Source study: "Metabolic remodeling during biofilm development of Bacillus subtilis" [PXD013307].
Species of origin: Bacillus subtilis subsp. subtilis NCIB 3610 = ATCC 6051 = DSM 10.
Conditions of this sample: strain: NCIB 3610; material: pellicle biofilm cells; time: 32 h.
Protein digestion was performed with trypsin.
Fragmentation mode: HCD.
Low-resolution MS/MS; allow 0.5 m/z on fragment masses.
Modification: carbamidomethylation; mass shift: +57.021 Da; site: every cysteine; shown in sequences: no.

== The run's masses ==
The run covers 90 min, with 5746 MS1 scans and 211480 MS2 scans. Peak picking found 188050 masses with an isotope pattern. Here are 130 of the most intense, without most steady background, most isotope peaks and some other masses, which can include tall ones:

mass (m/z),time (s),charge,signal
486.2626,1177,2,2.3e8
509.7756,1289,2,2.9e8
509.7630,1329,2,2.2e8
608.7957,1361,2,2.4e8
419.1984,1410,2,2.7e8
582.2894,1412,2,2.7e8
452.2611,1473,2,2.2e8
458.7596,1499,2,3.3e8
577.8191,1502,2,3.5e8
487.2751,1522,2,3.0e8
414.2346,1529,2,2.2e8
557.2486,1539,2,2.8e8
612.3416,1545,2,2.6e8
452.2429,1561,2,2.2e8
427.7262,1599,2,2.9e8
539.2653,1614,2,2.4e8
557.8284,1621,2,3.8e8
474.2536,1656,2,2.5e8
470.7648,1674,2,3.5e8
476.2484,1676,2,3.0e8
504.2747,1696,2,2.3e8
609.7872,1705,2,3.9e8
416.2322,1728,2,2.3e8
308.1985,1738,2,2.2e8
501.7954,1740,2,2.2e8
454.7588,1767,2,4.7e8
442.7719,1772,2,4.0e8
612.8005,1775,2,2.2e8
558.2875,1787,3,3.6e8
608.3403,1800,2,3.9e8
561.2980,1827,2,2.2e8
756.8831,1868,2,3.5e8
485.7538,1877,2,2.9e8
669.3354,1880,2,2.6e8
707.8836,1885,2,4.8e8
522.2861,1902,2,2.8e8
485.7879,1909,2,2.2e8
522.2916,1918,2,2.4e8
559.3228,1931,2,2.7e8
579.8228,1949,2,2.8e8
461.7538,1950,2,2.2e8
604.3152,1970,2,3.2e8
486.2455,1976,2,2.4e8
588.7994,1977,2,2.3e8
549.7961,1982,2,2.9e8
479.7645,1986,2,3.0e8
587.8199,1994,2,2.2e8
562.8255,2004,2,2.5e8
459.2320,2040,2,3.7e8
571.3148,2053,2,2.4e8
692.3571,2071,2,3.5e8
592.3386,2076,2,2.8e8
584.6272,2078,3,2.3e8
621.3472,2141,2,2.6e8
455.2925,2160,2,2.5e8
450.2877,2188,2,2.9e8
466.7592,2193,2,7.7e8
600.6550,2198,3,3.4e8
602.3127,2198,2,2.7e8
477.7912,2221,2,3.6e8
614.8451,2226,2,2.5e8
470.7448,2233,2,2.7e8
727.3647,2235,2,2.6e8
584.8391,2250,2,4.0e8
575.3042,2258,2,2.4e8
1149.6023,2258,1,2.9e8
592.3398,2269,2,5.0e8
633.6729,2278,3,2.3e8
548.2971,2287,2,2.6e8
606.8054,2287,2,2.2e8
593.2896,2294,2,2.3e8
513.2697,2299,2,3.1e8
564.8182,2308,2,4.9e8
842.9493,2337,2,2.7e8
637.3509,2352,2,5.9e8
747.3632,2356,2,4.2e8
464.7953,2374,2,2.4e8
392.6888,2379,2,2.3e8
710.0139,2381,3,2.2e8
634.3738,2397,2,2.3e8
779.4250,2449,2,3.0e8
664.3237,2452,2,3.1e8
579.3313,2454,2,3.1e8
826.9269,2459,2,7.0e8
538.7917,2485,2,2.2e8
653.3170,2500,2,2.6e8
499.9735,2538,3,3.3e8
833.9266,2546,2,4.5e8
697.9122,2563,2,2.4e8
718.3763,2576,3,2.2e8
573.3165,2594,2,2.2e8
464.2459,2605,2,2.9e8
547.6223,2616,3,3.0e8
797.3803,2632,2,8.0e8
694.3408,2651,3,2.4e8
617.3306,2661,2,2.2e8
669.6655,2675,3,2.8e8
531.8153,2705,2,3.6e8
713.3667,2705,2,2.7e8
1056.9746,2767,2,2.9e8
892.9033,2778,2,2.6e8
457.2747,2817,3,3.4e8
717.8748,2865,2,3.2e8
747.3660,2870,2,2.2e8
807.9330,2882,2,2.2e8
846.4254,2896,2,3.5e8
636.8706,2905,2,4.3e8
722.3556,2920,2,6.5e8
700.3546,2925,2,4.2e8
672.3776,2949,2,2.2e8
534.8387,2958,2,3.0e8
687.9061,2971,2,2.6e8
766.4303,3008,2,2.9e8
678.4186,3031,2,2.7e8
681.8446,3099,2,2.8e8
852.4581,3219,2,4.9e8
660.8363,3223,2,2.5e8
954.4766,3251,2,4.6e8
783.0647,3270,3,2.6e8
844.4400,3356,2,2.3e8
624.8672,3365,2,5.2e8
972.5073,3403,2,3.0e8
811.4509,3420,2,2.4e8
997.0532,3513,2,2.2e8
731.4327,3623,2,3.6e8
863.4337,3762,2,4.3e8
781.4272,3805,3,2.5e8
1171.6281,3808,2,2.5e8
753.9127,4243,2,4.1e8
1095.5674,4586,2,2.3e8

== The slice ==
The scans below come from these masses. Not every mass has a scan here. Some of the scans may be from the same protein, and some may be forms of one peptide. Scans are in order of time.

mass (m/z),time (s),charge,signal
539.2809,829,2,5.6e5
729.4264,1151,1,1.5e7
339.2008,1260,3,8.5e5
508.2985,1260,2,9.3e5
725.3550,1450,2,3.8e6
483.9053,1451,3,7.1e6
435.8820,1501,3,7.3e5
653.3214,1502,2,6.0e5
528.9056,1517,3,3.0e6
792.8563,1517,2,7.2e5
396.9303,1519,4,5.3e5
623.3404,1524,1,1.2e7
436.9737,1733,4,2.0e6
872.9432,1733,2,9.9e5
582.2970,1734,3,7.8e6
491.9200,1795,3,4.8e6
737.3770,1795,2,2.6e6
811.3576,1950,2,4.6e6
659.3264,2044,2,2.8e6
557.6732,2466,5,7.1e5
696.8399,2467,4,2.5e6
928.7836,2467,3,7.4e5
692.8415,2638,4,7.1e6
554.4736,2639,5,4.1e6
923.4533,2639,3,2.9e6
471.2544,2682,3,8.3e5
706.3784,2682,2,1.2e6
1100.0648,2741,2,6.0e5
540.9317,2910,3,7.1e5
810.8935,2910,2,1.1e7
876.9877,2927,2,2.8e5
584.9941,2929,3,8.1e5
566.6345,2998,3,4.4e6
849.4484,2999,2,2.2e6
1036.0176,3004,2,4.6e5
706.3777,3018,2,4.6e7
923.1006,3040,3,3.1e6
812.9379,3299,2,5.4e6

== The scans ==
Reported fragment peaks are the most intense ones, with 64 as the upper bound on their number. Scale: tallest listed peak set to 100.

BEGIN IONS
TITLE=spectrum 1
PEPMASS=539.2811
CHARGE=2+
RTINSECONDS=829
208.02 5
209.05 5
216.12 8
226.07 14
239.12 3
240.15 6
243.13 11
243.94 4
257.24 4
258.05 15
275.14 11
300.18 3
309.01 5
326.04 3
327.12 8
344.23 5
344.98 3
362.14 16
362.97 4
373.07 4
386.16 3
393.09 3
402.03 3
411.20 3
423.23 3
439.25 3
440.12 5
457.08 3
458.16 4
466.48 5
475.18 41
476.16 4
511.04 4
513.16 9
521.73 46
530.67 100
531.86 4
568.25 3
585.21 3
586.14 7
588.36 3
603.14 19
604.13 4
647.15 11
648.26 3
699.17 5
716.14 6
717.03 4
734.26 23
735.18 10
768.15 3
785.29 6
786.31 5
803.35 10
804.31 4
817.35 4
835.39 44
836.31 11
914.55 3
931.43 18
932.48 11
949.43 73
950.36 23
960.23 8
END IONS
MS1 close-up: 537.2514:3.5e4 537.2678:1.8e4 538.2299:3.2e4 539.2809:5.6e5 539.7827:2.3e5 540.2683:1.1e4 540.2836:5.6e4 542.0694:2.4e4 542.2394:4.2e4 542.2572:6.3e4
Fragment matches: y(2) = 275.14 | y(3) = 362.14 | y(4) = 475.18 | y(7) = 734.26 | y(8) = 835.39 | y(9) = 949.43 | b(2) = 243.13 | b(6) = 603.14 | b(8) = 803.35 | b(9) = 931.43 | y(2)-NH3 = 258.05 | y(8)-H2O = 817.35 | b(2)-NH3 = 226.07 | b(3)-NH3 = 327.12 | b(6)-H2O = 585.21 | b(6)-NH3 = 586.14 | b(8)-H2O = 785.29 | prec-H2O++ = 530.67 | y(3) isotope = 362.97 | y(4) isotope = 476.16 | b(6) isotope = 604.13 | y(7) isotope = 735.18 | b(8) isotope = 804.31 | y(8) isotope = 836.31 | b(9) isotope = 932.48 | y(9) isotope = 950.36
Best match: KNTSGDLSQK
How sure: very strong

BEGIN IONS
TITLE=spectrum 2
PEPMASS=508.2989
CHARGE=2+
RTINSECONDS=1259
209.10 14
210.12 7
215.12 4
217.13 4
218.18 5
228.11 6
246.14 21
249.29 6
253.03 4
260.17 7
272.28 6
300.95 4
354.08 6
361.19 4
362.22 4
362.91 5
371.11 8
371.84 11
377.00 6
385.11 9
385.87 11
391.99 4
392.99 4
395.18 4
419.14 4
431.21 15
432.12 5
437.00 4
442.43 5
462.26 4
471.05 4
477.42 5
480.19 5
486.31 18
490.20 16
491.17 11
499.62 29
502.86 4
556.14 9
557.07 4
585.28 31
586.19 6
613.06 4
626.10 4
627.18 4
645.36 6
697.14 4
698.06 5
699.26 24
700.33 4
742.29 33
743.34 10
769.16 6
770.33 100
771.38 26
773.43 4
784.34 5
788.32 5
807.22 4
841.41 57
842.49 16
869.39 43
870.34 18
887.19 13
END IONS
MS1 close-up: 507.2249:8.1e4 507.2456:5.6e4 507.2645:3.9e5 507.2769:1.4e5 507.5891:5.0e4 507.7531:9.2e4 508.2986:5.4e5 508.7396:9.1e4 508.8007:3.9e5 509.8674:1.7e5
Fragment matches: y(2) = 246.14 | y(5) = 431.21 | y(7) = 645.36 | b(2) = 215.12 | b(3) = 371.11 | b(5) = 585.28 | b(7) = 699.26 | b(8) = 770.33 | b(8)++ = 385.87 | b(9) = 869.39 | y(2)-H2O = 228.11 | y(8)-NH3 = 784.34 | b(3)-NH3 = 354.08 | a(9) = 841.41 | y(5) isotope = 432.12 | b(5) isotope = 586.19 | b(7) isotope = 700.33 | b(8) isotope = 771.38 | b(9) isotope = 870.34
Best match: TLRVDGGAVK
How sure: very strong

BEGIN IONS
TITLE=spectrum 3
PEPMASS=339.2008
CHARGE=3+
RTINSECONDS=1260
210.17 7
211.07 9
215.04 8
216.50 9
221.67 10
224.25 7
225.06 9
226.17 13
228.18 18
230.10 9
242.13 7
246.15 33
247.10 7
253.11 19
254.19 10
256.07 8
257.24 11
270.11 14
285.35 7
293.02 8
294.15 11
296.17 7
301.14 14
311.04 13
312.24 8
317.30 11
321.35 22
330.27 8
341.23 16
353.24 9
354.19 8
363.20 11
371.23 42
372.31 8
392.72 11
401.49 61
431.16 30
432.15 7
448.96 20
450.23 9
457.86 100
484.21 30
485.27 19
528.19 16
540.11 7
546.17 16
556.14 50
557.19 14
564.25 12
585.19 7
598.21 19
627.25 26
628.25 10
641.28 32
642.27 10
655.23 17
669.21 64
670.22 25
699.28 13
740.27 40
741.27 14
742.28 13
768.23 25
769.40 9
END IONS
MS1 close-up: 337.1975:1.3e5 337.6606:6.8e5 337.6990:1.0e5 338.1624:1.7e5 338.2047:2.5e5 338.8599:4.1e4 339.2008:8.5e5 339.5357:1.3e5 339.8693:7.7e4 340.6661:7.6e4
The same neutral mass as scan 2, in a different charge state and at about the same time. Recurring here: that scan's b(2), b(3), b(5), b(7), y(2) and y(5).
Fragment matches: y(2) = 246.15 | y(3) = 317.30 | y(5) = 431.16 | y(6) = 546.17 | y(8)++ = 401.49 | y(9)++ = 457.86 | b(2) = 215.04 | b(3) = 371.23 | b(5) = 585.19 | b(5)++ = 293.02 | b(7) = 699.28 | b(3)-H2O = 353.24 | b(3) isotope = 372.31 | y(5) isotope = 432.15
Best match: TLRVDGGAVK
How sure: very strong

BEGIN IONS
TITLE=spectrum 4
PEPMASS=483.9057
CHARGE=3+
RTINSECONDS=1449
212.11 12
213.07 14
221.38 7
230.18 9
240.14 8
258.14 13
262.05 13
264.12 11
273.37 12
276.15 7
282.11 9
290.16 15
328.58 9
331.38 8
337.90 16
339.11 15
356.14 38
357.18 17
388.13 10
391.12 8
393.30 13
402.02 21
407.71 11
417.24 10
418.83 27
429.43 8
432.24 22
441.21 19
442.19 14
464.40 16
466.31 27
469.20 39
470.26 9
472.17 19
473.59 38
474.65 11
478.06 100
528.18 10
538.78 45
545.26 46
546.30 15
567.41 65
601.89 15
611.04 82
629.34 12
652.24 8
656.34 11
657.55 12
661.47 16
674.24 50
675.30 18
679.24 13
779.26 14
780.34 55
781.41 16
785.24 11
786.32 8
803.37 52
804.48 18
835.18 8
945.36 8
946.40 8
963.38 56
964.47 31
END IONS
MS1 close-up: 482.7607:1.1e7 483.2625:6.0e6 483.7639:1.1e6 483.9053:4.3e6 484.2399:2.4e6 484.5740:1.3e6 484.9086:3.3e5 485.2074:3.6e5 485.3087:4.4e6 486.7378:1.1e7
Fragment matches: y(2) = 276.15 | y(3) = 432.24 | y(4) = 545.26 | y(5) = 674.24 | y(6) = 803.37 | y(7) = 963.38 | y(8)++ = 538.78 | y(9)++ = 567.41 | y(10)++ = 611.04 | y(11)++ = 661.47 | b(2) = 230.18 | y(5)-H2O = 656.34 | b(4)-H2O = 356.14 | b(5)-H2O = 469.20 | prec-H2O+++ = 478.06 | b(5)-H2O isotope = 470.26 | y(4) isotope = 546.30 | y(5) isotope = 675.30 | y(6) isotope = 804.48 | y(7) isotope = 964.47
Best match: QTSGICEELREK
How sure: very strong

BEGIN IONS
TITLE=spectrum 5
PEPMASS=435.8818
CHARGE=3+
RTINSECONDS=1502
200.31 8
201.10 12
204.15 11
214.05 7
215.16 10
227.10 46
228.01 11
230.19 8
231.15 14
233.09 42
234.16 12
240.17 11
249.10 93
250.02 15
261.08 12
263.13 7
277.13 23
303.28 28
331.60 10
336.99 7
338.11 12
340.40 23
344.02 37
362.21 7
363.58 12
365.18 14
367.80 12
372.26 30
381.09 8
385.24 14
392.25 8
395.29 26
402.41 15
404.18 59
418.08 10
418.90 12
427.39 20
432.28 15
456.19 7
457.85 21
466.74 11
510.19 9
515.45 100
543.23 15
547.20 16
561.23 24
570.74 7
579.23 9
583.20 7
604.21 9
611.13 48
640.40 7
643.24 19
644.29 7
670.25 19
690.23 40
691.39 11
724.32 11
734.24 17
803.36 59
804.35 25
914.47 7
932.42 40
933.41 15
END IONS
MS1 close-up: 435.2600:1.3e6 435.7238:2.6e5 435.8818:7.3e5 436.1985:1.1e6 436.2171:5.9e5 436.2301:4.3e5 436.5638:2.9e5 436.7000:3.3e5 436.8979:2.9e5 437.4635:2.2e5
Fragment matches: y(2) = 303.28 | y(3) = 432.28 | y(4) = 561.23 | y(5) = 690.23 | y(6) = 803.36 | y(6)++ = 402.41 | y(7) = 932.42 | y(7)++ = 466.74 | y(8)++ = 515.45 | y(8)+++ = 344.02 | b(2) = 277.13 | y(4)-H2O = 543.23 | y(7)-H2O = 914.47 | y(9)-H2O++ = 570.74 | a(2) = 249.10 | y(5) isotope = 691.39 | y(6) isotope = 804.35 | y(7) isotope = 933.41
Best match: FEPELEEEKR
How sure: strong

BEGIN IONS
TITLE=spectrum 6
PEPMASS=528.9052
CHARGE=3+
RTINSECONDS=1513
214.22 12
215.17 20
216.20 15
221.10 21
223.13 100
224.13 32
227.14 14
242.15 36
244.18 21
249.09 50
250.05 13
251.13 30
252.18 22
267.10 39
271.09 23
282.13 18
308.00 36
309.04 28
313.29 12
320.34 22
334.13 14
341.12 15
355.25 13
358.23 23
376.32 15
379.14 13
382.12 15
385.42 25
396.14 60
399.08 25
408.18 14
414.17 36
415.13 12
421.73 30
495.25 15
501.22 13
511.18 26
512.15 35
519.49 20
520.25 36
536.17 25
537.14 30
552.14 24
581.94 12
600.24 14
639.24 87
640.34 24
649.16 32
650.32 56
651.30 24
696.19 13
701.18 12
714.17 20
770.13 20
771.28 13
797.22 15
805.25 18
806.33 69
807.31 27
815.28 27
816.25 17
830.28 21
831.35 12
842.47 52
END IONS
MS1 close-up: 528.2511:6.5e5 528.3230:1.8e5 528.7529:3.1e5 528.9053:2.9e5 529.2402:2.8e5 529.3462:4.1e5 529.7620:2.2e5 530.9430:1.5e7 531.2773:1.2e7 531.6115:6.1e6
Fragment matches: y(2) = 244.18 | y(3) = 358.23 | y(4) = 495.25 | y(5) = 552.14 | y(6) = 639.24 | y(6)++ = 320.34 | b(2) = 267.10 | b(3) = 414.17 | b(4) = 600.24 | b(5) = 714.17 | b(6) = 815.28 | b(6)++ = 408.18 | y(2)-NH3 = 227.14 | b(2)-H2O = 249.09 | b(3)-H2O = 396.14 | b(3) isotope = 415.13 | y(6) isotope = 640.34 | b(6) isotope = 816.25
Best match: EHFWNTMSGHNPK
How sure: very strong

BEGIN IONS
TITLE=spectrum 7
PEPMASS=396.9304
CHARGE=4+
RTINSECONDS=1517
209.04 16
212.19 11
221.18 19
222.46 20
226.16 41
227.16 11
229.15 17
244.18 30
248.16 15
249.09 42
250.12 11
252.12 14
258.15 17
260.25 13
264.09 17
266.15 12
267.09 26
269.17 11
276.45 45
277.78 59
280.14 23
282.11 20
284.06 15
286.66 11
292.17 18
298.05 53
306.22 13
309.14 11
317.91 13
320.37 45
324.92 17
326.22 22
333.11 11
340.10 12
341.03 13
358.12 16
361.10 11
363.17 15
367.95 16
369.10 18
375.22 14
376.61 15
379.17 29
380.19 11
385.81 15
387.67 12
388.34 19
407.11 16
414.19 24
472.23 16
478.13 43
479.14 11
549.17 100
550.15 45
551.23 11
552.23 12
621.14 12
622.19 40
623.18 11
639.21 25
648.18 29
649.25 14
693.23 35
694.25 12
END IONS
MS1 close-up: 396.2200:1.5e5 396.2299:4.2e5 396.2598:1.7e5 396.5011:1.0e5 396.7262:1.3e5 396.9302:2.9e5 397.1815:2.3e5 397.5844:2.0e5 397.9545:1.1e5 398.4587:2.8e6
Same neutral mass as scan 6, at another charge and at about the same time. Shared peaks include that scan's b(2), b(3), y(2), y(3), y(5), y(6) and y(6)++.
Fragment matches: y(2) = 244.18 | y(3) = 358.12 | y(5) = 552.23 | y(6) = 639.21 | y(6)++ = 320.37 | y(7)++ = 385.81 | b(2) = 267.09 | b(3) = 414.19 | y(2)-H2O = 226.16 | b(2)-H2O = 249.09
Best match: EHFWNTMSGHNPK
How sure: very strong

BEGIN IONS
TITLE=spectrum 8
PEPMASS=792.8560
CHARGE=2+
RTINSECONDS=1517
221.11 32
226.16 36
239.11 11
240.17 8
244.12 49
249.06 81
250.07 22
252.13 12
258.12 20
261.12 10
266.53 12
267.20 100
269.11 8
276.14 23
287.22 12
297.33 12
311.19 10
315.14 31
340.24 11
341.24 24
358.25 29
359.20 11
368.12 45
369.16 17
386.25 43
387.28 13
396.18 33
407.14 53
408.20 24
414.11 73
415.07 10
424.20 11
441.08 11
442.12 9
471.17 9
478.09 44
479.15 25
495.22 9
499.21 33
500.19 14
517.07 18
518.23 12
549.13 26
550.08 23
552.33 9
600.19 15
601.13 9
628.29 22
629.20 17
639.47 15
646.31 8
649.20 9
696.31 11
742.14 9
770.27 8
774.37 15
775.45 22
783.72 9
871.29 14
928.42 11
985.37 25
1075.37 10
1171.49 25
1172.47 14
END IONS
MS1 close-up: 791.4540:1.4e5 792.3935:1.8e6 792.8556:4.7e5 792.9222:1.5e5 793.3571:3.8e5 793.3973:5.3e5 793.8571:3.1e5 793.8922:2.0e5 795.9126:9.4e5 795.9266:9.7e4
Same neutral mass as scan 6, at another charge and at about the same time. Shared peaks include scan 6's b(2), b(3), b(4), y(2), y(3), y(4) and y(5).
Fragment matches: y(2) = 244.12 | y(3) = 358.25 | y(4) = 495.22 | y(5) = 552.33 | y(7) = 770.27 | y(8) = 871.29 | y(9) = 985.37 | y(10) = 1171.49 | b(2) = 267.20 | b(3) = 414.11 | b(4) = 600.19 | y(2)-H2O = 226.16 | y(3)-H2O = 340.24 | b(2)-H2O = 249.06 | b(3)-H2O = 396.18 | b(5)-H2O = 696.31 | b(7)-H2O = 928.42 | a(2) = 239.11 | prec-H2O++ = 783.72 | y(3) isotope = 359.20 | b(3) isotope = 415.07 | y(10) isotope = 1172.47
Best match: EHFWNTMSGHNPK
How sure: very strong

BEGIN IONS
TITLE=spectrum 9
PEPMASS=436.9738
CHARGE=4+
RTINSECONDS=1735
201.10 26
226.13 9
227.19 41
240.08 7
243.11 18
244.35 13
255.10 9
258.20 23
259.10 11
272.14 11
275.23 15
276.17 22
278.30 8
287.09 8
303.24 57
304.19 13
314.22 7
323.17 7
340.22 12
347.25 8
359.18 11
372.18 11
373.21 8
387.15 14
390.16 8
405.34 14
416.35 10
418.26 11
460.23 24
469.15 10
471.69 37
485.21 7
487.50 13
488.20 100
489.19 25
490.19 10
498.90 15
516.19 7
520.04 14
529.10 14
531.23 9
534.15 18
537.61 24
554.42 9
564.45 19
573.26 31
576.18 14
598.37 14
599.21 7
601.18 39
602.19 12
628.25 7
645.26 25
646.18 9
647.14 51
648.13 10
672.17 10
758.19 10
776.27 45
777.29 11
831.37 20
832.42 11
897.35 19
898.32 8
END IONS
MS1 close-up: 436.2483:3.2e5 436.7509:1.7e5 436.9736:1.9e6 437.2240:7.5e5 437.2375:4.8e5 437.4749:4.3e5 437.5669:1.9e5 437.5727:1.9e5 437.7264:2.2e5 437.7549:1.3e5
Fragment matches: y(2) = 303.24 | y(3) = 418.26 | y(4) = 531.23 | y(5) = 645.26 | y(5)++ = 323.17 | y(6) = 831.37 | y(6)++ = 416.35 | y(9)++ = 573.26 | b(2) = 272.14 | b(3) = 359.18 | b(4) = 488.20 | b(5) = 601.18 | b(6) = 672.17 | y(5)-NH3 = 628.25 | b(4) isotope = 489.19 | b(5) isotope = 602.19 | y(5) isotope = 646.18 | y(6) isotope = 832.42
Best match: DRSEIANQWNLDKR
How sure: very strong

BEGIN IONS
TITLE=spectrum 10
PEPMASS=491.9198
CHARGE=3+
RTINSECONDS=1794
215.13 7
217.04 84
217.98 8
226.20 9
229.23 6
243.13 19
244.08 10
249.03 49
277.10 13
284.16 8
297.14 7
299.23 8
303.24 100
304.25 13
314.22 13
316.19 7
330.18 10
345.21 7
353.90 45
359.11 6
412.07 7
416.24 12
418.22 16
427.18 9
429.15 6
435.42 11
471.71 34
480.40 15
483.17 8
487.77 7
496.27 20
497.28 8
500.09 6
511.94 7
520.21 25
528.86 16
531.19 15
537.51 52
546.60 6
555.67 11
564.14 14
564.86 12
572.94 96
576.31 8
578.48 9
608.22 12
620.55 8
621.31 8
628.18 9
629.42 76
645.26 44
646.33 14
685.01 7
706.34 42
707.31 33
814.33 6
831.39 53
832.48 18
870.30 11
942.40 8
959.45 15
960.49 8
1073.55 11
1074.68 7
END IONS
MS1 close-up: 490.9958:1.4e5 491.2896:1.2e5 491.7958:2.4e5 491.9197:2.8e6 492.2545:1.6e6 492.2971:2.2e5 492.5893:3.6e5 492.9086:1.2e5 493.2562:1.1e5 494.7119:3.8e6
Compared with scan 9, this peptide measures about 271.13 Da lighter. Recurring here: scan 9's y(2), y(3), y(4), y(5), y(6), y(6)++ and y(9)++. Moved by the same mass: scan 9's b(4) to 217.04 (b(2) here), b(5) to 330.18 (b(3) here).
Fragment matches: y(2) = 303.24 | y(3) = 418.22 | y(4) = 531.19 | y(5) = 645.26 | y(6) = 831.39 | y(6)++ = 416.24 | y(7) = 959.45 | y(7)++ = 480.40 | y(8) = 1073.55 | y(8)++ = 537.51 | y(9)++ = 572.94 | y(10)++ = 629.42 | b(2) = 217.04 | b(3) = 330.18 | y(6)-NH3 = 814.33 | y(7)-NH3 = 942.40 | y(5) isotope = 646.33 | y(6) isotope = 832.48 | y(7) isotope = 960.49 | y(8) isotope = 1074.68
Best match: SEIANQWNLDKR
How sure: very strong

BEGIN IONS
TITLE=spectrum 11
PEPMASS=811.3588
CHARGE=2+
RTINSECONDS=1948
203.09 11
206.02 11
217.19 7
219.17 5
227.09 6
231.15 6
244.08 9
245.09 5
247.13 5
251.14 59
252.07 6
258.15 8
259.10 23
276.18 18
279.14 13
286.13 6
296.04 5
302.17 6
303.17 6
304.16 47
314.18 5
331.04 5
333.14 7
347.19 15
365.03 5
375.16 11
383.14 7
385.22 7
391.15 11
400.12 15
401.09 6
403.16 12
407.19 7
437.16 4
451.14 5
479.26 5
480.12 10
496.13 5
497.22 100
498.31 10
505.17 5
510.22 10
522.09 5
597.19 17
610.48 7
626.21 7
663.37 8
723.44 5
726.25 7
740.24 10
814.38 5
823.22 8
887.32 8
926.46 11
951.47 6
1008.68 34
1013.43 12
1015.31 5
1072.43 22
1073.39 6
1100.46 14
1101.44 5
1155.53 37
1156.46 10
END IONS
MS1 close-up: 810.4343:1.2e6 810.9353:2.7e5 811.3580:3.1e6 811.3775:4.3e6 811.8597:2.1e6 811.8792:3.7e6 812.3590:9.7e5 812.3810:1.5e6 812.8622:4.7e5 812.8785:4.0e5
Fragment matches: y(2) = 276.18 | y(3) = 347.19 | y(4) = 510.22 | y(5) = 597.19 | y(6) = 726.25 | y(8) = 926.46 | y(9) = 1013.43 | y(10) = 1100.46 | b(2) = 279.14 | b(3) = 407.19 | b(4) = 522.09 | y(2)-H2O = 258.15 | y(2)-NH3 = 259.10 | b(4)-NH3 = 505.17 | a(2) = 251.14 | y(10) isotope = 1101.44
Best match: MFQDSSLSESYAEK
How sure: very strong

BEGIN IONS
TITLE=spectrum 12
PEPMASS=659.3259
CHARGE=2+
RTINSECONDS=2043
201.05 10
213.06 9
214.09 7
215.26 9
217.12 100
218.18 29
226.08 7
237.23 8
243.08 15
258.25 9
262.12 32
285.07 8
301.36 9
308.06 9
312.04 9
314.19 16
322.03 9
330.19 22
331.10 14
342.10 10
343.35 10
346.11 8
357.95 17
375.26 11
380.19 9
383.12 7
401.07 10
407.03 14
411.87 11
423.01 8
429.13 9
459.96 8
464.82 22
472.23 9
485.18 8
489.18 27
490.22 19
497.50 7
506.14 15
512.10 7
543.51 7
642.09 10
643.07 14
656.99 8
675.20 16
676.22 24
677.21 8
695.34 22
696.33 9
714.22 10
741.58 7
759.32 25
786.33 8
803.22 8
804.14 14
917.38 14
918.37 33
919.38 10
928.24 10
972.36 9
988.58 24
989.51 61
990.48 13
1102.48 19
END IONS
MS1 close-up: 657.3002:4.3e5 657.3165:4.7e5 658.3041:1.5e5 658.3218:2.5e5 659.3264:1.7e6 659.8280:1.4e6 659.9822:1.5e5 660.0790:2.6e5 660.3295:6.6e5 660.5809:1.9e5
Compared with scan 10, the neutral mass is about 156.10 Da lighter. The peaks in common include that scan's b(2) and b(3). Moved by the same mass: scan 10's y(3) to 262.12 (y(2) here), y(4) to 375.26 (y(3) here), y(5) to 489.18 (y(4) here), y(6) to 675.20 (y(5) here), y(7) to 803.22 (y(6) here).
Fragment matches: y(2) = 262.12 | y(3) = 375.26 | y(4) = 489.18 | y(5) = 675.20 | y(6) = 803.22 | y(7) = 917.38 | y(8) = 988.58 | b(2) = 217.12 | b(3) = 330.19 | b(4) = 401.07 | b(6) = 643.07 | y(4)-NH3 = 472.23 | y(6)-NH3 = 786.33 | b(3)-H2O = 312.04 | b(4)-H2O = 383.12
Best match: SEIANQWNLDK
How sure: very strong

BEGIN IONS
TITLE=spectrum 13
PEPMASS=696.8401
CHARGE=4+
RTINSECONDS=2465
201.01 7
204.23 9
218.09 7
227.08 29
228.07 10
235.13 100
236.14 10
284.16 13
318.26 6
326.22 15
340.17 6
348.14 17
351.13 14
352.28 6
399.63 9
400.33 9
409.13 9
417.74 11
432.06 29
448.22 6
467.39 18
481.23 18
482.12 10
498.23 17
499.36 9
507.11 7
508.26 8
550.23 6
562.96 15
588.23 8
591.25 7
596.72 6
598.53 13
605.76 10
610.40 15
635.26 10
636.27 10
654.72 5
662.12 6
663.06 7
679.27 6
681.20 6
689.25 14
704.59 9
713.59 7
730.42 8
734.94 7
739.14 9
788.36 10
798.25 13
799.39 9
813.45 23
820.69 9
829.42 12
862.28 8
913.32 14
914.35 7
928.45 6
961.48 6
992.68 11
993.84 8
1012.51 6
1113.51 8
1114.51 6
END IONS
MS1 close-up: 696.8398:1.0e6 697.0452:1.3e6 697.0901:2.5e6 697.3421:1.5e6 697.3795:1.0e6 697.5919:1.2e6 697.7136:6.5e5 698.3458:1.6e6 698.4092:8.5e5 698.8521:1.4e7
Fragment matches: y(3) = 351.13 | y(4) = 498.23 | y(5) = 635.26 | y(5)++ = 318.26 | y(6) = 798.25 | y(6)++ = 399.63 | y(7) = 913.32 | y(8) = 1012.51 | y(9) = 1113.51 | y(12)++ = 739.14 | y(13)++ = 788.36 | y(17)++ = 992.68 | b(2) = 235.13 | b(3) = 348.14 | b(11)++ = 605.76 | b(12)++ = 654.72 | y(6) isotope = 799.39 | y(7) isotope = 914.35 | y(9) isotope = 1114.51
Best match: SM(ox)LPEVKPSSHVYAETVDYHFFGK
How sure: very strong

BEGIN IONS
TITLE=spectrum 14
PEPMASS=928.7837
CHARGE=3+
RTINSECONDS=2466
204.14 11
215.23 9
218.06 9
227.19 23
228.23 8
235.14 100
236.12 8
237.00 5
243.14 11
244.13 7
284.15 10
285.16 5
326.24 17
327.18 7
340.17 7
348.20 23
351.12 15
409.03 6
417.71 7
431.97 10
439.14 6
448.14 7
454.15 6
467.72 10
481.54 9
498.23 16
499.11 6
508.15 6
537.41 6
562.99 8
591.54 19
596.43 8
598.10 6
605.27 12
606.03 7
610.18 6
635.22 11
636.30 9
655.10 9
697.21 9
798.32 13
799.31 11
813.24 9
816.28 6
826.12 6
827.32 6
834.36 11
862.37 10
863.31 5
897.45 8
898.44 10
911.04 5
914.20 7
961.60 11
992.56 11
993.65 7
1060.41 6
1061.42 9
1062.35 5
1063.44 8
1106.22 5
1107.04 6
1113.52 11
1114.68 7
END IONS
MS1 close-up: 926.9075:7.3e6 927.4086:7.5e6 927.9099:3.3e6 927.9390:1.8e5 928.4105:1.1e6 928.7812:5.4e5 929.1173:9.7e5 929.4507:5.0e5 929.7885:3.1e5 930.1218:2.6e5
The same neutral mass as scan 13, at another charge and at about the same time. Recurring here: that scan's b(11)++, b(12)++, y(3), y(4), y(5), y(6), y(9) and y(17)++.
Fragment matches: y(2) = 204.14 | y(3) = 351.12 | y(4) = 498.23 | y(5) = 635.22 | y(6) = 798.32 | y(9) = 1113.52 | y(17)++ = 992.56 | y(19)++ = 1106.22 | y(21)+++ = 813.24 | b(2) = 235.14 | b(3) = 348.20 | b(8) = 898.44 | b(11)++ = 605.27 | b(12)++ = 655.10 | y(4) isotope = 499.11 | y(9) isotope = 1114.68
Best match: SM(ox)LPEVKPSSHVYAETVDYHFFGK
How sure: very strong

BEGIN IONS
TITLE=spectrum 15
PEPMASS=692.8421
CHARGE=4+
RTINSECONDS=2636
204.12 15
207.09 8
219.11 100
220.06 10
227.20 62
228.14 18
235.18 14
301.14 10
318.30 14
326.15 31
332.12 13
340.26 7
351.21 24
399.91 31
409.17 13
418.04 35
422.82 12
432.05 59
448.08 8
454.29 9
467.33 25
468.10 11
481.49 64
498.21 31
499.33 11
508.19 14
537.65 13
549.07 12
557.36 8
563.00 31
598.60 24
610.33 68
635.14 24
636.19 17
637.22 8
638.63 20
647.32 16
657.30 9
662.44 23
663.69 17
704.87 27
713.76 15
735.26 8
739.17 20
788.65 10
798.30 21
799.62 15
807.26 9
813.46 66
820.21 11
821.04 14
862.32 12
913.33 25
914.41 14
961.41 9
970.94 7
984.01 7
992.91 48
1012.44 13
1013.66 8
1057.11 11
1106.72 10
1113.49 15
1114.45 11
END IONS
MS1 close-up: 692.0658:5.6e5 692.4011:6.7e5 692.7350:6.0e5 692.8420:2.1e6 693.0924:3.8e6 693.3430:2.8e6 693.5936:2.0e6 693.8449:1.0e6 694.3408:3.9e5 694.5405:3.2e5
Against scan 14, the neutral mass is about 15.99 Da lighter. Shared peaks include that scan's y(2), y(3), y(4), y(5), y(6), y(9) and y(17)++. Shifted by that mass, divided by the ion's charge: that scan's b(2) to 219.11, b(3) to 332.12, b(12)++ to 647.32.
Fragment matches: y(2) = 204.12 | y(3) = 351.21 | y(4) = 498.21 | y(5) = 635.14 | y(5)++ = 318.30 | y(6) = 798.30 | y(6)++ = 399.91 | y(7) = 913.33 | y(8) = 1012.44 | y(9) = 1113.49 | y(9)++ = 557.36 | y(13)++ = 788.65 | y(17)++ = 992.91 | y(18)+++ = 704.87 | b(2) = 219.11 | b(3) = 332.12 | b(6) = 657.30 | b(12)++ = 647.32 | y(4) isotope = 499.33 | y(7) isotope = 914.41 | y(9) isotope = 1114.45
Best match: SMLPEVKPSSHVYAETVDYHFFGK
How sure: very strong

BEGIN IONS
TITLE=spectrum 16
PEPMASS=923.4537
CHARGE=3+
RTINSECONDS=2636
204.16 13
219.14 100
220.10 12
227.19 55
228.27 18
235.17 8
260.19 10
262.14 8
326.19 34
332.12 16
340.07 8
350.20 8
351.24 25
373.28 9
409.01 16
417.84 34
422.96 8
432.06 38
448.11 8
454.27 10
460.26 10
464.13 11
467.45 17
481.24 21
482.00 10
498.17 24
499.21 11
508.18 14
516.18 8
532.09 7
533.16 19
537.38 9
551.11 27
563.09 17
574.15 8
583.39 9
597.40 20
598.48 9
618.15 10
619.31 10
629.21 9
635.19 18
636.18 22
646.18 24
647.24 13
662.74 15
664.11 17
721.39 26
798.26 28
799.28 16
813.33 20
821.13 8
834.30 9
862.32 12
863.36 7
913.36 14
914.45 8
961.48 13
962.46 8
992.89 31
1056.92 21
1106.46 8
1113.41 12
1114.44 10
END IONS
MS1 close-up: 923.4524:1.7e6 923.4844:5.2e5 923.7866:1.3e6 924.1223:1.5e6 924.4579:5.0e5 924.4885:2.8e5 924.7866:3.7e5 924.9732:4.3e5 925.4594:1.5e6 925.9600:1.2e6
Same neutral mass as scan 15, in a different charge state and at about the same time. The peaks in common include scan 15's y(2), y(3), y(4), y(5), y(6), y(7), y(9) and y(17)++.
Fragment matches: y(2) = 204.16 | y(3) = 351.24 | y(4) = 498.17 | y(5) = 635.19 | y(6) = 798.26 | y(7) = 913.36 | y(9) = 1113.41 | y(17)++ = 992.89 | y(18)++ = 1056.92 | y(19)++ = 1106.46 | y(21)+++ = 813.33 | b(2) = 219.14 | b(3) = 332.12 | b(11)++ = 597.40 | y(4)-NH3 = 481.24 | y(4) isotope = 499.21 | y(6) isotope = 799.28 | y(7) isotope = 914.45
Best match: SMLPEVKPSSHVYAETVDYHFFGK
How sure: very strong

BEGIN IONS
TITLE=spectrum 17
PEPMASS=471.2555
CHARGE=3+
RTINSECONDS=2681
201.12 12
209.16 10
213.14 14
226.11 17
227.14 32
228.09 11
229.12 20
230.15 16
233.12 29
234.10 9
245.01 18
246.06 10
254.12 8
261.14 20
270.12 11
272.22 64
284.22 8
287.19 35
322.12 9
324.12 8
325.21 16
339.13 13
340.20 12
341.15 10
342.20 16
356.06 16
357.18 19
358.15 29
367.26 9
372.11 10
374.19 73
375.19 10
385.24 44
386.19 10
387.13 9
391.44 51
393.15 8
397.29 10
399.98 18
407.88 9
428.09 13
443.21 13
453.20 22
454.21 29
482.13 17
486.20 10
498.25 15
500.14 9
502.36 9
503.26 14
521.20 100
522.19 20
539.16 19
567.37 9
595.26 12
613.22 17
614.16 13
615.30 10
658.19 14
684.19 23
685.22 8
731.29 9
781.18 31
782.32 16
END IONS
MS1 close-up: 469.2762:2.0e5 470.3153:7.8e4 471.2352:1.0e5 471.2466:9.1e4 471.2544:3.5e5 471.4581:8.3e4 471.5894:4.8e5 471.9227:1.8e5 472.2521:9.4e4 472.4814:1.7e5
Fragment matches: y(5) = 539.16 | b(3) = 272.22 | b(4) = 385.24 | b(5) = 498.25 | b(6) = 613.22 | b(3)-H2O = 254.12 | b(4) isotope = 386.19
Best match: TGLLIDPYFSGTK
How sure: strong

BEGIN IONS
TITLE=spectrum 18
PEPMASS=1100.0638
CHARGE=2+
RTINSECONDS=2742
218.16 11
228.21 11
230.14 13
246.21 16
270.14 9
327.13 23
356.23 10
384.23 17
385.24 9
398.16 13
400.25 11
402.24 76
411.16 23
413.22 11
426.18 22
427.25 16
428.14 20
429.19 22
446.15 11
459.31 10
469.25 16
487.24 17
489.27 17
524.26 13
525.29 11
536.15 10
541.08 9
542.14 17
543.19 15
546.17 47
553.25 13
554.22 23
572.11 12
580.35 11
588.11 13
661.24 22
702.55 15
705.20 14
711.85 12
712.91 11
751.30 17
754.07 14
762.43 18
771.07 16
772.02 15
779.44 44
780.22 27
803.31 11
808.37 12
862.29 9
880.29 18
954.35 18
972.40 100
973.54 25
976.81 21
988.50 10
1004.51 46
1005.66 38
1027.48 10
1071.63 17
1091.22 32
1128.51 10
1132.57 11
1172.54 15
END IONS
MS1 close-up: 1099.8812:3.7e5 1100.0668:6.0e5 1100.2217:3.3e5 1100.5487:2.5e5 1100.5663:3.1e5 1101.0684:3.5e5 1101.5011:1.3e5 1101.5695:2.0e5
Fragment matches: y(2) = 218.16 | y(4) = 402.24 | y(5) = 489.27 | y(6) = 546.17 | y(7) = 661.24 | y(10) = 972.40 | y(11) = 1071.63 | y(12) = 1172.54 | b(5) = 487.24 | b(6) = 588.11 | b(7) = 751.30 | b(8) = 880.29 | b(9) = 1027.48 | b(10) = 1128.51 | b(5)-H2O = 469.25 | b(8)-H2O = 862.29 | a(5) = 459.31 | prec-H2O++ = 1091.22 | y(10) isotope = 973.54
Best match: KGSTITYEFTVPTLDGSPSAK
How sure: very strong

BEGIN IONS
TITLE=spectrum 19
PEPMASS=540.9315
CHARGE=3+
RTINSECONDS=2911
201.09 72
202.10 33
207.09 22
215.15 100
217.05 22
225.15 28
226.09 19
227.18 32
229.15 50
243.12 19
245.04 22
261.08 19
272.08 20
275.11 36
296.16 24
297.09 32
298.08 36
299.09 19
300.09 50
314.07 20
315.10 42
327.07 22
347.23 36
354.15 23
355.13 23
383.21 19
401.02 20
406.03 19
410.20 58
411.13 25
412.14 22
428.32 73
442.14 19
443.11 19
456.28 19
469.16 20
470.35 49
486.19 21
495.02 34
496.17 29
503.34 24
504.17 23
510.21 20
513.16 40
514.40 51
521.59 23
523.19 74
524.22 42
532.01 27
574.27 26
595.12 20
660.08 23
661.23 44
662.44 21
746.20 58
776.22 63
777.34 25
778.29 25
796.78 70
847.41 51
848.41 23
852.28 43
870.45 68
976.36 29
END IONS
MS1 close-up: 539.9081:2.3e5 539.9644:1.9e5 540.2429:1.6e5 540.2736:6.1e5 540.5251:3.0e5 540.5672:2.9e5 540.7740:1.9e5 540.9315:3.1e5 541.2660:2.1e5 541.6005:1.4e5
Fragment matches: y(3) = 347.23 | y(5) = 574.27 | y(6) = 661.23 | y(7) = 776.22 | y(8) = 847.41 | y(9) = 976.36 | b(2) = 215.15 | b(4) = 443.11 | b(5) = 514.40 | y(2)-NH3 = 243.12 | a(3) = 300.09 | y(7) isotope = 777.34 | y(8) isotope = 848.41
Best match: DVLDAMEADSNISLK
How sure: very strong

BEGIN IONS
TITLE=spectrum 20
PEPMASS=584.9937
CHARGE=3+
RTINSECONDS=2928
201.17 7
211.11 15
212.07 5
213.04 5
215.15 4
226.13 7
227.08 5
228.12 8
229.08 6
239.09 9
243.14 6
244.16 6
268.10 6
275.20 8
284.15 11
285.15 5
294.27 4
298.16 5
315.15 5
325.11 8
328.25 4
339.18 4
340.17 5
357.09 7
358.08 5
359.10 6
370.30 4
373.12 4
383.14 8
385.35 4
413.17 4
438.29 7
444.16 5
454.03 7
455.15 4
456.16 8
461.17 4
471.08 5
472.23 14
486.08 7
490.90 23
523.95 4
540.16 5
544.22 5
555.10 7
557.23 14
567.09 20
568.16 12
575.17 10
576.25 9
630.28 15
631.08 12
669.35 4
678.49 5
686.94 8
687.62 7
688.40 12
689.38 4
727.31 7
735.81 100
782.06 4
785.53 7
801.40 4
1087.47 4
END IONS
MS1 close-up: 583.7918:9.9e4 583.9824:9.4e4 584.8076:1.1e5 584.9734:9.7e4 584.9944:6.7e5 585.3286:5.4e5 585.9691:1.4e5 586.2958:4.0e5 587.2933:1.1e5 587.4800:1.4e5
Fragment matches: y(2) = 275.20 | y(3) = 461.17 | y(4) = 575.17 | y(5) = 688.40 | y(6) = 801.40 | y(9) = 1087.47 | y(11)++ = 630.28 | y(12)++ = 686.94 | y(13)++ = 735.81 | y(13)+++ = 490.90 | b(3) = 284.15 | y(4)-H2O = 557.23 | y(5) isotope = 689.38
Best match: LAVPIGDGDNLLNWKK
How sure: very strong

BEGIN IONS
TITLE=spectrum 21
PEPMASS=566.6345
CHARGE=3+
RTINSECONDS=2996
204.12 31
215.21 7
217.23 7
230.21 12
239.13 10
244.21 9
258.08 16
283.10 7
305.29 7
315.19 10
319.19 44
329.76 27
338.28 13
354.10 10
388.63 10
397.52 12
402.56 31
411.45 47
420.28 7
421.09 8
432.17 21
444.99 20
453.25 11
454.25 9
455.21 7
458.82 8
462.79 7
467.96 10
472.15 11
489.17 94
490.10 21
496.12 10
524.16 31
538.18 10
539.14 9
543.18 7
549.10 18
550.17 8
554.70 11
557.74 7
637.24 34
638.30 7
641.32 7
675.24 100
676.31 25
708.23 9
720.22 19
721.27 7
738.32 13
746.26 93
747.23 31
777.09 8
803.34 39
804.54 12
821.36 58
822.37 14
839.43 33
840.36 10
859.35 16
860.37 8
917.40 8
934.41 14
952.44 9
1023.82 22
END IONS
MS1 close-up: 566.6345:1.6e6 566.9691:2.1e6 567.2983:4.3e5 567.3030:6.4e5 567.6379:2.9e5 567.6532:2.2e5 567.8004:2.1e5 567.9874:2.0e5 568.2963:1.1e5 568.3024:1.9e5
Fragment matches: y(2) = 204.12 | y(4) = 432.17 | y(5) = 489.17 | y(6) = 675.24 | y(6)++ = 338.28 | y(7) = 746.26 | y(8) = 859.35 | b(3) = 354.10 | b(5) = 524.16 | b(6) = 637.24 | b(7) = 738.32 | b(8) = 839.43 | b(8)++ = 420.28 | b(9) = 952.44 | b(7)-H2O = 720.22 | b(8)-H2O = 821.36 | b(9)-H2O = 934.41 | y(3) or b(6)++ = 319.19 | y(5) isotope = 490.10 | b(6) isotope = 638.30 | y(6) isotope = 676.31 | b(7)-H2O isotope = 721.27 | y(7) isotope = 747.23 | b(8)-H2O isotope = 822.37 | b(8) isotope = 840.36 | y(8) isotope = 860.37
Best match: SEHGLLTTIAWGIDGK
How sure: very strong

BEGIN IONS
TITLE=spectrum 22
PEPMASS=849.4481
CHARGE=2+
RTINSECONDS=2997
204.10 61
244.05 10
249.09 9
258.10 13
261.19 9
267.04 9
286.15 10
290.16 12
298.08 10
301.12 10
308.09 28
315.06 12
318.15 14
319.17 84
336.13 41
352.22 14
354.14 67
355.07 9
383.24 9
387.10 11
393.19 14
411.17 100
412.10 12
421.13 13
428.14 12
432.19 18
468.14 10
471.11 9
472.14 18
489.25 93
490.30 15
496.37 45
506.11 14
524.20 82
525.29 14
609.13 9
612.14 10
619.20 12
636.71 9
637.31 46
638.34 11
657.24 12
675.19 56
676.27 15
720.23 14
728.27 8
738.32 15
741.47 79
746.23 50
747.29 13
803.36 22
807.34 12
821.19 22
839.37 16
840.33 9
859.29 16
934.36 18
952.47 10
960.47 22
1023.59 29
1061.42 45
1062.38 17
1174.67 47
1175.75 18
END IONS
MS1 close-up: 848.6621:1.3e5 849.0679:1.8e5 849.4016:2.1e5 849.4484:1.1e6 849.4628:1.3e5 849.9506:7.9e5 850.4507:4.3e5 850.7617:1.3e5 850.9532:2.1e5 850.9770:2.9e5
Same neutral mass as scan 21, in a different charge state and at about the same time. Shared peaks include scan 21's b(8), b(9), y(2), y(4), y(5), y(6), y(7) and y(8).
Fragment matches: y(2) = 204.10 | y(3) = 319.17 | y(4) = 432.19 | y(5) = 489.25 | y(6) = 675.19 | y(7) = 746.23 | y(8) = 859.29 | y(9) = 960.47 | y(10) = 1061.42 | y(11) = 1174.67 | y(14)++ = 741.47 | b(3) = 354.14 | b(4) = 411.17 | b(5) = 524.20 | b(6) = 637.31 | b(7) = 738.32 | b(8) = 839.37 | b(9) = 952.47 | b(10) = 1023.59 | y(3)-H2O = 301.12 | b(3)-H2O = 336.13 | b(4)-H2O = 393.19 | b(5)-H2O = 506.11 | b(6)-H2O = 619.20 | b(3) isotope = 355.07 | b(4) isotope = 412.10 | y(5) isotope = 490.30 | b(5) isotope = 525.29 | b(6) isotope = 638.34 | y(6) isotope = 676.27 | y(7) isotope = 747.29 | y(10) isotope = 1062.38 | y(11) isotope = 1175.75
Best match: SEHGLLTTIAWGIDGK
How sure: very strong

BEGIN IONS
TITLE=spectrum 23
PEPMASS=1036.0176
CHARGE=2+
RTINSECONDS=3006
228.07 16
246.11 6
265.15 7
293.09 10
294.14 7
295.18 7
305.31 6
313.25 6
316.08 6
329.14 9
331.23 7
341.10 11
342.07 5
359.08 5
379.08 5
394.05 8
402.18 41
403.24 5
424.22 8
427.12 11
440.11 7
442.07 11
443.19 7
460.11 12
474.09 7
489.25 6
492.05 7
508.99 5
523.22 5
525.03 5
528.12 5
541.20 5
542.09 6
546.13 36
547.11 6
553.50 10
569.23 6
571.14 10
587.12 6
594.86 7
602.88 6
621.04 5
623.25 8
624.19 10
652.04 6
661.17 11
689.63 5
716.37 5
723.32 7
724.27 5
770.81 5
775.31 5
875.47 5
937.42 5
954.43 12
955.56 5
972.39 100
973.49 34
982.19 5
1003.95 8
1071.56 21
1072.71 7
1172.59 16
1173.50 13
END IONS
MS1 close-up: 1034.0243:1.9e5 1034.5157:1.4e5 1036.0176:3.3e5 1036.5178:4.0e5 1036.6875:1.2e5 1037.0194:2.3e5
Compared with scan 18, the neutral mass is about 128.09 Da lighter. The peaks in common include that scan's y(4), y(5), y(6), y(7), y(10), y(11) and y(12). Moved by the same mass: scan 18's b(5) to 359.08 (b(4) here), b(6) to 460.11 (b(5) here), b(7) to 623.25 (b(6) here).
Fragment matches: y(4) = 402.18 | y(5) = 489.25 | y(6) = 546.13 | y(7) = 661.17 | y(9) = 875.47 | y(10) = 972.39 | y(11) = 1071.56 | y(12) = 1172.59 | b(3) = 246.11 | b(4) = 359.08 | b(5) = 460.11 | b(6) = 623.25 | y(6)-H2O = 528.12 | y(10)-H2O = 954.43 | b(3)-H2O = 228.07 | b(4)-H2O = 341.10 | b(5)-H2O = 442.07 | y(4) isotope = 403.24 | y(6) isotope = 547.11 | y(10)-H2O isotope = 955.56 | y(10) isotope = 973.49 | y(11) isotope = 1072.71 | y(12) isotope = 1173.50
Best match: GSTITYEFTVPTLDGSPSAK
How sure: very strong

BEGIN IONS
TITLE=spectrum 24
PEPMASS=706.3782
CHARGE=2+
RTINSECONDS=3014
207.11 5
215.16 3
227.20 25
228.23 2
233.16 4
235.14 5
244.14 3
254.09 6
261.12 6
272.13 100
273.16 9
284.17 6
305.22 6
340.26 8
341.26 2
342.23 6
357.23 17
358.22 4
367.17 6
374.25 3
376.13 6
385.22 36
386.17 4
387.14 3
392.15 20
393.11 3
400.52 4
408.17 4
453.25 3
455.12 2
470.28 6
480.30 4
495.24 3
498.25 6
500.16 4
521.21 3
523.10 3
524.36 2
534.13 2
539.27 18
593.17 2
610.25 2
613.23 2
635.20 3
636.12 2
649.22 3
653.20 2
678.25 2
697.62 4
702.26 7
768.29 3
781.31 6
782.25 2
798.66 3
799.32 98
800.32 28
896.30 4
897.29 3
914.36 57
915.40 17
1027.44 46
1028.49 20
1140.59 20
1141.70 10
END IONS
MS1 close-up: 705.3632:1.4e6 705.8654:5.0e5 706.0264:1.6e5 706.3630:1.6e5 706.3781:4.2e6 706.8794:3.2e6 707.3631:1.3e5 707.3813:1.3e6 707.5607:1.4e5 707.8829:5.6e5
Same neutral mass as scan 17, at another charge, but 6 min later. The peaks in common include that scan's b(3), b(4), b(5), b(6) and y(5).
Fragment matches: y(3) = 305.22 | y(4) = 392.15 | y(5) = 539.27 | y(6) = 702.26 | y(7) = 799.32 | y(8) = 914.36 | y(9) = 1027.44 | y(10) = 1140.59 | b(3) = 272.13 | b(4) = 385.22 | b(5) = 498.25 | b(6) = 613.23 | y(4)-H2O = 374.25 | y(5)-H2O = 521.21 | y(7)-H2O = 781.31 | y(8)-H2O = 896.30 | b(3)-H2O = 254.09 | b(4)-H2O = 367.17 | b(5)-H2O = 480.30 | a(3) = 244.14 | a(4) = 357.23 | a(5) = 470.28 | b(4) isotope = 386.17 | y(4) isotope = 393.11 | y(7) isotope = 800.32 | y(8) isotope = 915.40 | y(9) isotope = 1028.49 | y(10) isotope = 1141.70
Best match: TGLLIDPYFSGTK
How sure: very strong

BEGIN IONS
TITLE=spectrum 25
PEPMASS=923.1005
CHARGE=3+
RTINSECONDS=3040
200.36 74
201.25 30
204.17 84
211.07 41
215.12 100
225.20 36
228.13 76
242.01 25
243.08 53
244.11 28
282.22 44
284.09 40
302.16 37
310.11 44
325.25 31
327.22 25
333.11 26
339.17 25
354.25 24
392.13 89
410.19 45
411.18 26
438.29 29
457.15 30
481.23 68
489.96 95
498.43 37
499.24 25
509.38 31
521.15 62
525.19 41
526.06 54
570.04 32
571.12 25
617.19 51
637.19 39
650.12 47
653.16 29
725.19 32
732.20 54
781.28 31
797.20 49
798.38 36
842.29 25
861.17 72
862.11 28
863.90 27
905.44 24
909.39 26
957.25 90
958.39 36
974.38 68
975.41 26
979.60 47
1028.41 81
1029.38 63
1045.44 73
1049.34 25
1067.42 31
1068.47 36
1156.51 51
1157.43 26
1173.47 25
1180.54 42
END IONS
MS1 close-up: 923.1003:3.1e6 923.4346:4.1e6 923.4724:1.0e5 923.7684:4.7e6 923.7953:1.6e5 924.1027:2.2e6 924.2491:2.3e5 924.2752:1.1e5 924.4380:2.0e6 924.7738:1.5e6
Fragment matches: y(2) = 204.17 | y(4) = 392.13 | y(5) = 521.15 | y(6) = 650.12 | y(7) = 797.20 | y(8) = 957.25 | y(9) = 1028.41 | y(10) = 1156.51 | b(2) = 228.13 | b(3) = 325.25 | b(4) = 438.29 | b(5) = 509.38 | b(7) = 637.19 | y(8) isotope = 958.39 | y(9) isotope = 1029.38 | y(10) isotope = 1157.43
Best match: NIPIAGAAGDQQSALFGQACFEEGMGK
How sure: very strong

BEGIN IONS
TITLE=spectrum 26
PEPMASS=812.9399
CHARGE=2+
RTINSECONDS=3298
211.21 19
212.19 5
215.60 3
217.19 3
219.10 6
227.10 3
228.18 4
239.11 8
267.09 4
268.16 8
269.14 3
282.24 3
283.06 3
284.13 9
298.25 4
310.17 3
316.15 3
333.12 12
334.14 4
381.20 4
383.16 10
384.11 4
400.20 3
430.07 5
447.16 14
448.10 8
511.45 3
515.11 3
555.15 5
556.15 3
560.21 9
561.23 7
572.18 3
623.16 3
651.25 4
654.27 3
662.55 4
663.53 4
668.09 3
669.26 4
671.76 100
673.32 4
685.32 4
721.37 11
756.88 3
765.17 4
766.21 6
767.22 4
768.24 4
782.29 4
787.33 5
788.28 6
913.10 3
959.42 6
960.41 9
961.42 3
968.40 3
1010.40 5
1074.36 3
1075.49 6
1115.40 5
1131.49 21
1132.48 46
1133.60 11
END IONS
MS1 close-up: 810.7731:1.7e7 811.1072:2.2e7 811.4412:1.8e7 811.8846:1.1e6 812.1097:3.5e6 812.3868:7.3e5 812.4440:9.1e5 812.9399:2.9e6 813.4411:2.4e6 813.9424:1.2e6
Compared with scan 20, this peptide measures about 128.09 Da lighter. The peaks in common include that scan's b(3). Moved by the same mass: that scan's y(3) to 333.12 (y(2) here), y(4) to 447.16 (y(3) here), y(5) to 560.21 (y(4) here), y(6) to 673.32 (y(5) here), y(9) to 959.42 (y(8) here).
Fragment matches: y(2) = 333.12 | y(3) = 447.16 | y(4) = 560.21 | y(5) = 673.32 | y(6) = 787.33 | y(8) = 959.42 | y(10) = 1131.49 | y(12)++ = 671.76 | y(13)++ = 721.37 | b(3) = 284.13 | b(4) = 381.20 | y(2)-NH3 = 316.15
Best match: LAVPIGDGDNLLNWK
How sure: very strong

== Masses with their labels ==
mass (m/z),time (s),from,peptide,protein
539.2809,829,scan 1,KNTSGDLSQK,yoeB
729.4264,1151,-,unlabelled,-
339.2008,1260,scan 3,TLRVDGGAVK,glpK
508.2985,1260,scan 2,TLRVDGGAVK,glpK
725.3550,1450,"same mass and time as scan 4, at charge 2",QTSGICEELREK,glpK
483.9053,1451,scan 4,QTSGICEELREK,glpK
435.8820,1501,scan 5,FEPELEEEKR,glpK
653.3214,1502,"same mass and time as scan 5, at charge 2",FEPELEEEKR,glpK
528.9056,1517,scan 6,EHFWNTMSGHNPK,yoeB
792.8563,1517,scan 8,EHFWNTMSGHNPK,yoeB
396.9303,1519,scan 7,EHFWNTMSGHNPK,yoeB
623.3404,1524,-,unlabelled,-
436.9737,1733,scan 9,DRSEIANQWNLDKR,glpK
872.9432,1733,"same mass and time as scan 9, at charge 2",DRSEIANQWNLDKR,glpK
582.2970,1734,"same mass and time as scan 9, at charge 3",DRSEIANQWNLDKR,glpK
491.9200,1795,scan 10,SEIANQWNLDKR,glpK
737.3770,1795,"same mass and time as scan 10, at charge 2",SEIANQWNLDKR,glpK
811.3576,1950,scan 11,MFQDSSLSESYAEK,glpK
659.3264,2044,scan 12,SEIANQWNLDK,glpK
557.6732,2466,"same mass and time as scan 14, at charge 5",SM(ox)LPEVKPSSHVYAETVDYHFFGK,glpK
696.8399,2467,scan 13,SM(ox)LPEVKPSSHVYAETVDYHFFGK,glpK
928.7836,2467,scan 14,SM(ox)LPEVKPSSHVYAETVDYHFFGK,glpK
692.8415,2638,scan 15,SMLPEVKPSSHVYAETVDYHFFGK,glpK
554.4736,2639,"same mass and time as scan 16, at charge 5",SMLPEVKPSSHVYAETVDYHFFGK,glpK
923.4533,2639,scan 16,SMLPEVKPSSHVYAETVDYHFFGK,glpK
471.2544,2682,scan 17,TGLLIDPYFSGTK,glpK
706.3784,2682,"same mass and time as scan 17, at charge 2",TGLLIDPYFSGTK,glpK
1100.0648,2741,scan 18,KGSTITYEFTVPTLDGSPSAK,yoeB
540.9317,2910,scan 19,DVLDAMEADSNISLK,glpK
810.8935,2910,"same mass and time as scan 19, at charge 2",DVLDAMEADSNISLK,glpK
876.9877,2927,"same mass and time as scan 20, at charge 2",LAVPIGDGDNLLNWKK,yoeB
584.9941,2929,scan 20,LAVPIGDGDNLLNWKK,yoeB
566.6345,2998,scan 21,SEHGLLTTIAWGIDGK,glpK
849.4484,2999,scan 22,SEHGLLTTIAWGIDGK,glpK
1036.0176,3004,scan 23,GSTITYEFTVPTLDGSPSAK,yoeB
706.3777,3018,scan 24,TGLLIDPYFSGTK,glpK
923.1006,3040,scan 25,NIPIAGAAGDQQSALFGQACFEEGMGK,glpK
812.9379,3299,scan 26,LAVPIGDGDNLLNWK,yoeB

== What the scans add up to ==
- Scans 1, 6, 7, 8, 18, 20, 23 and 26: 6 peptides of Uncharacterized protein YoeB (yoeB, O34841). These scans cover residues 24-33, 44-56, 116-131 and 140-160 of its 181 residues.
- Scans 2, 3, 4, 5, 9, 10, 11, 12, 13, 14, 15, 16, 17, 19, 21, 22, 24 and 25: 12 peptides of Glycerol kinase (glpK, P18157). These scans cover residues 106-117, 127-139, 211-261, 281-296, 321-334, 389-413 and 455-478 of its 496 residues.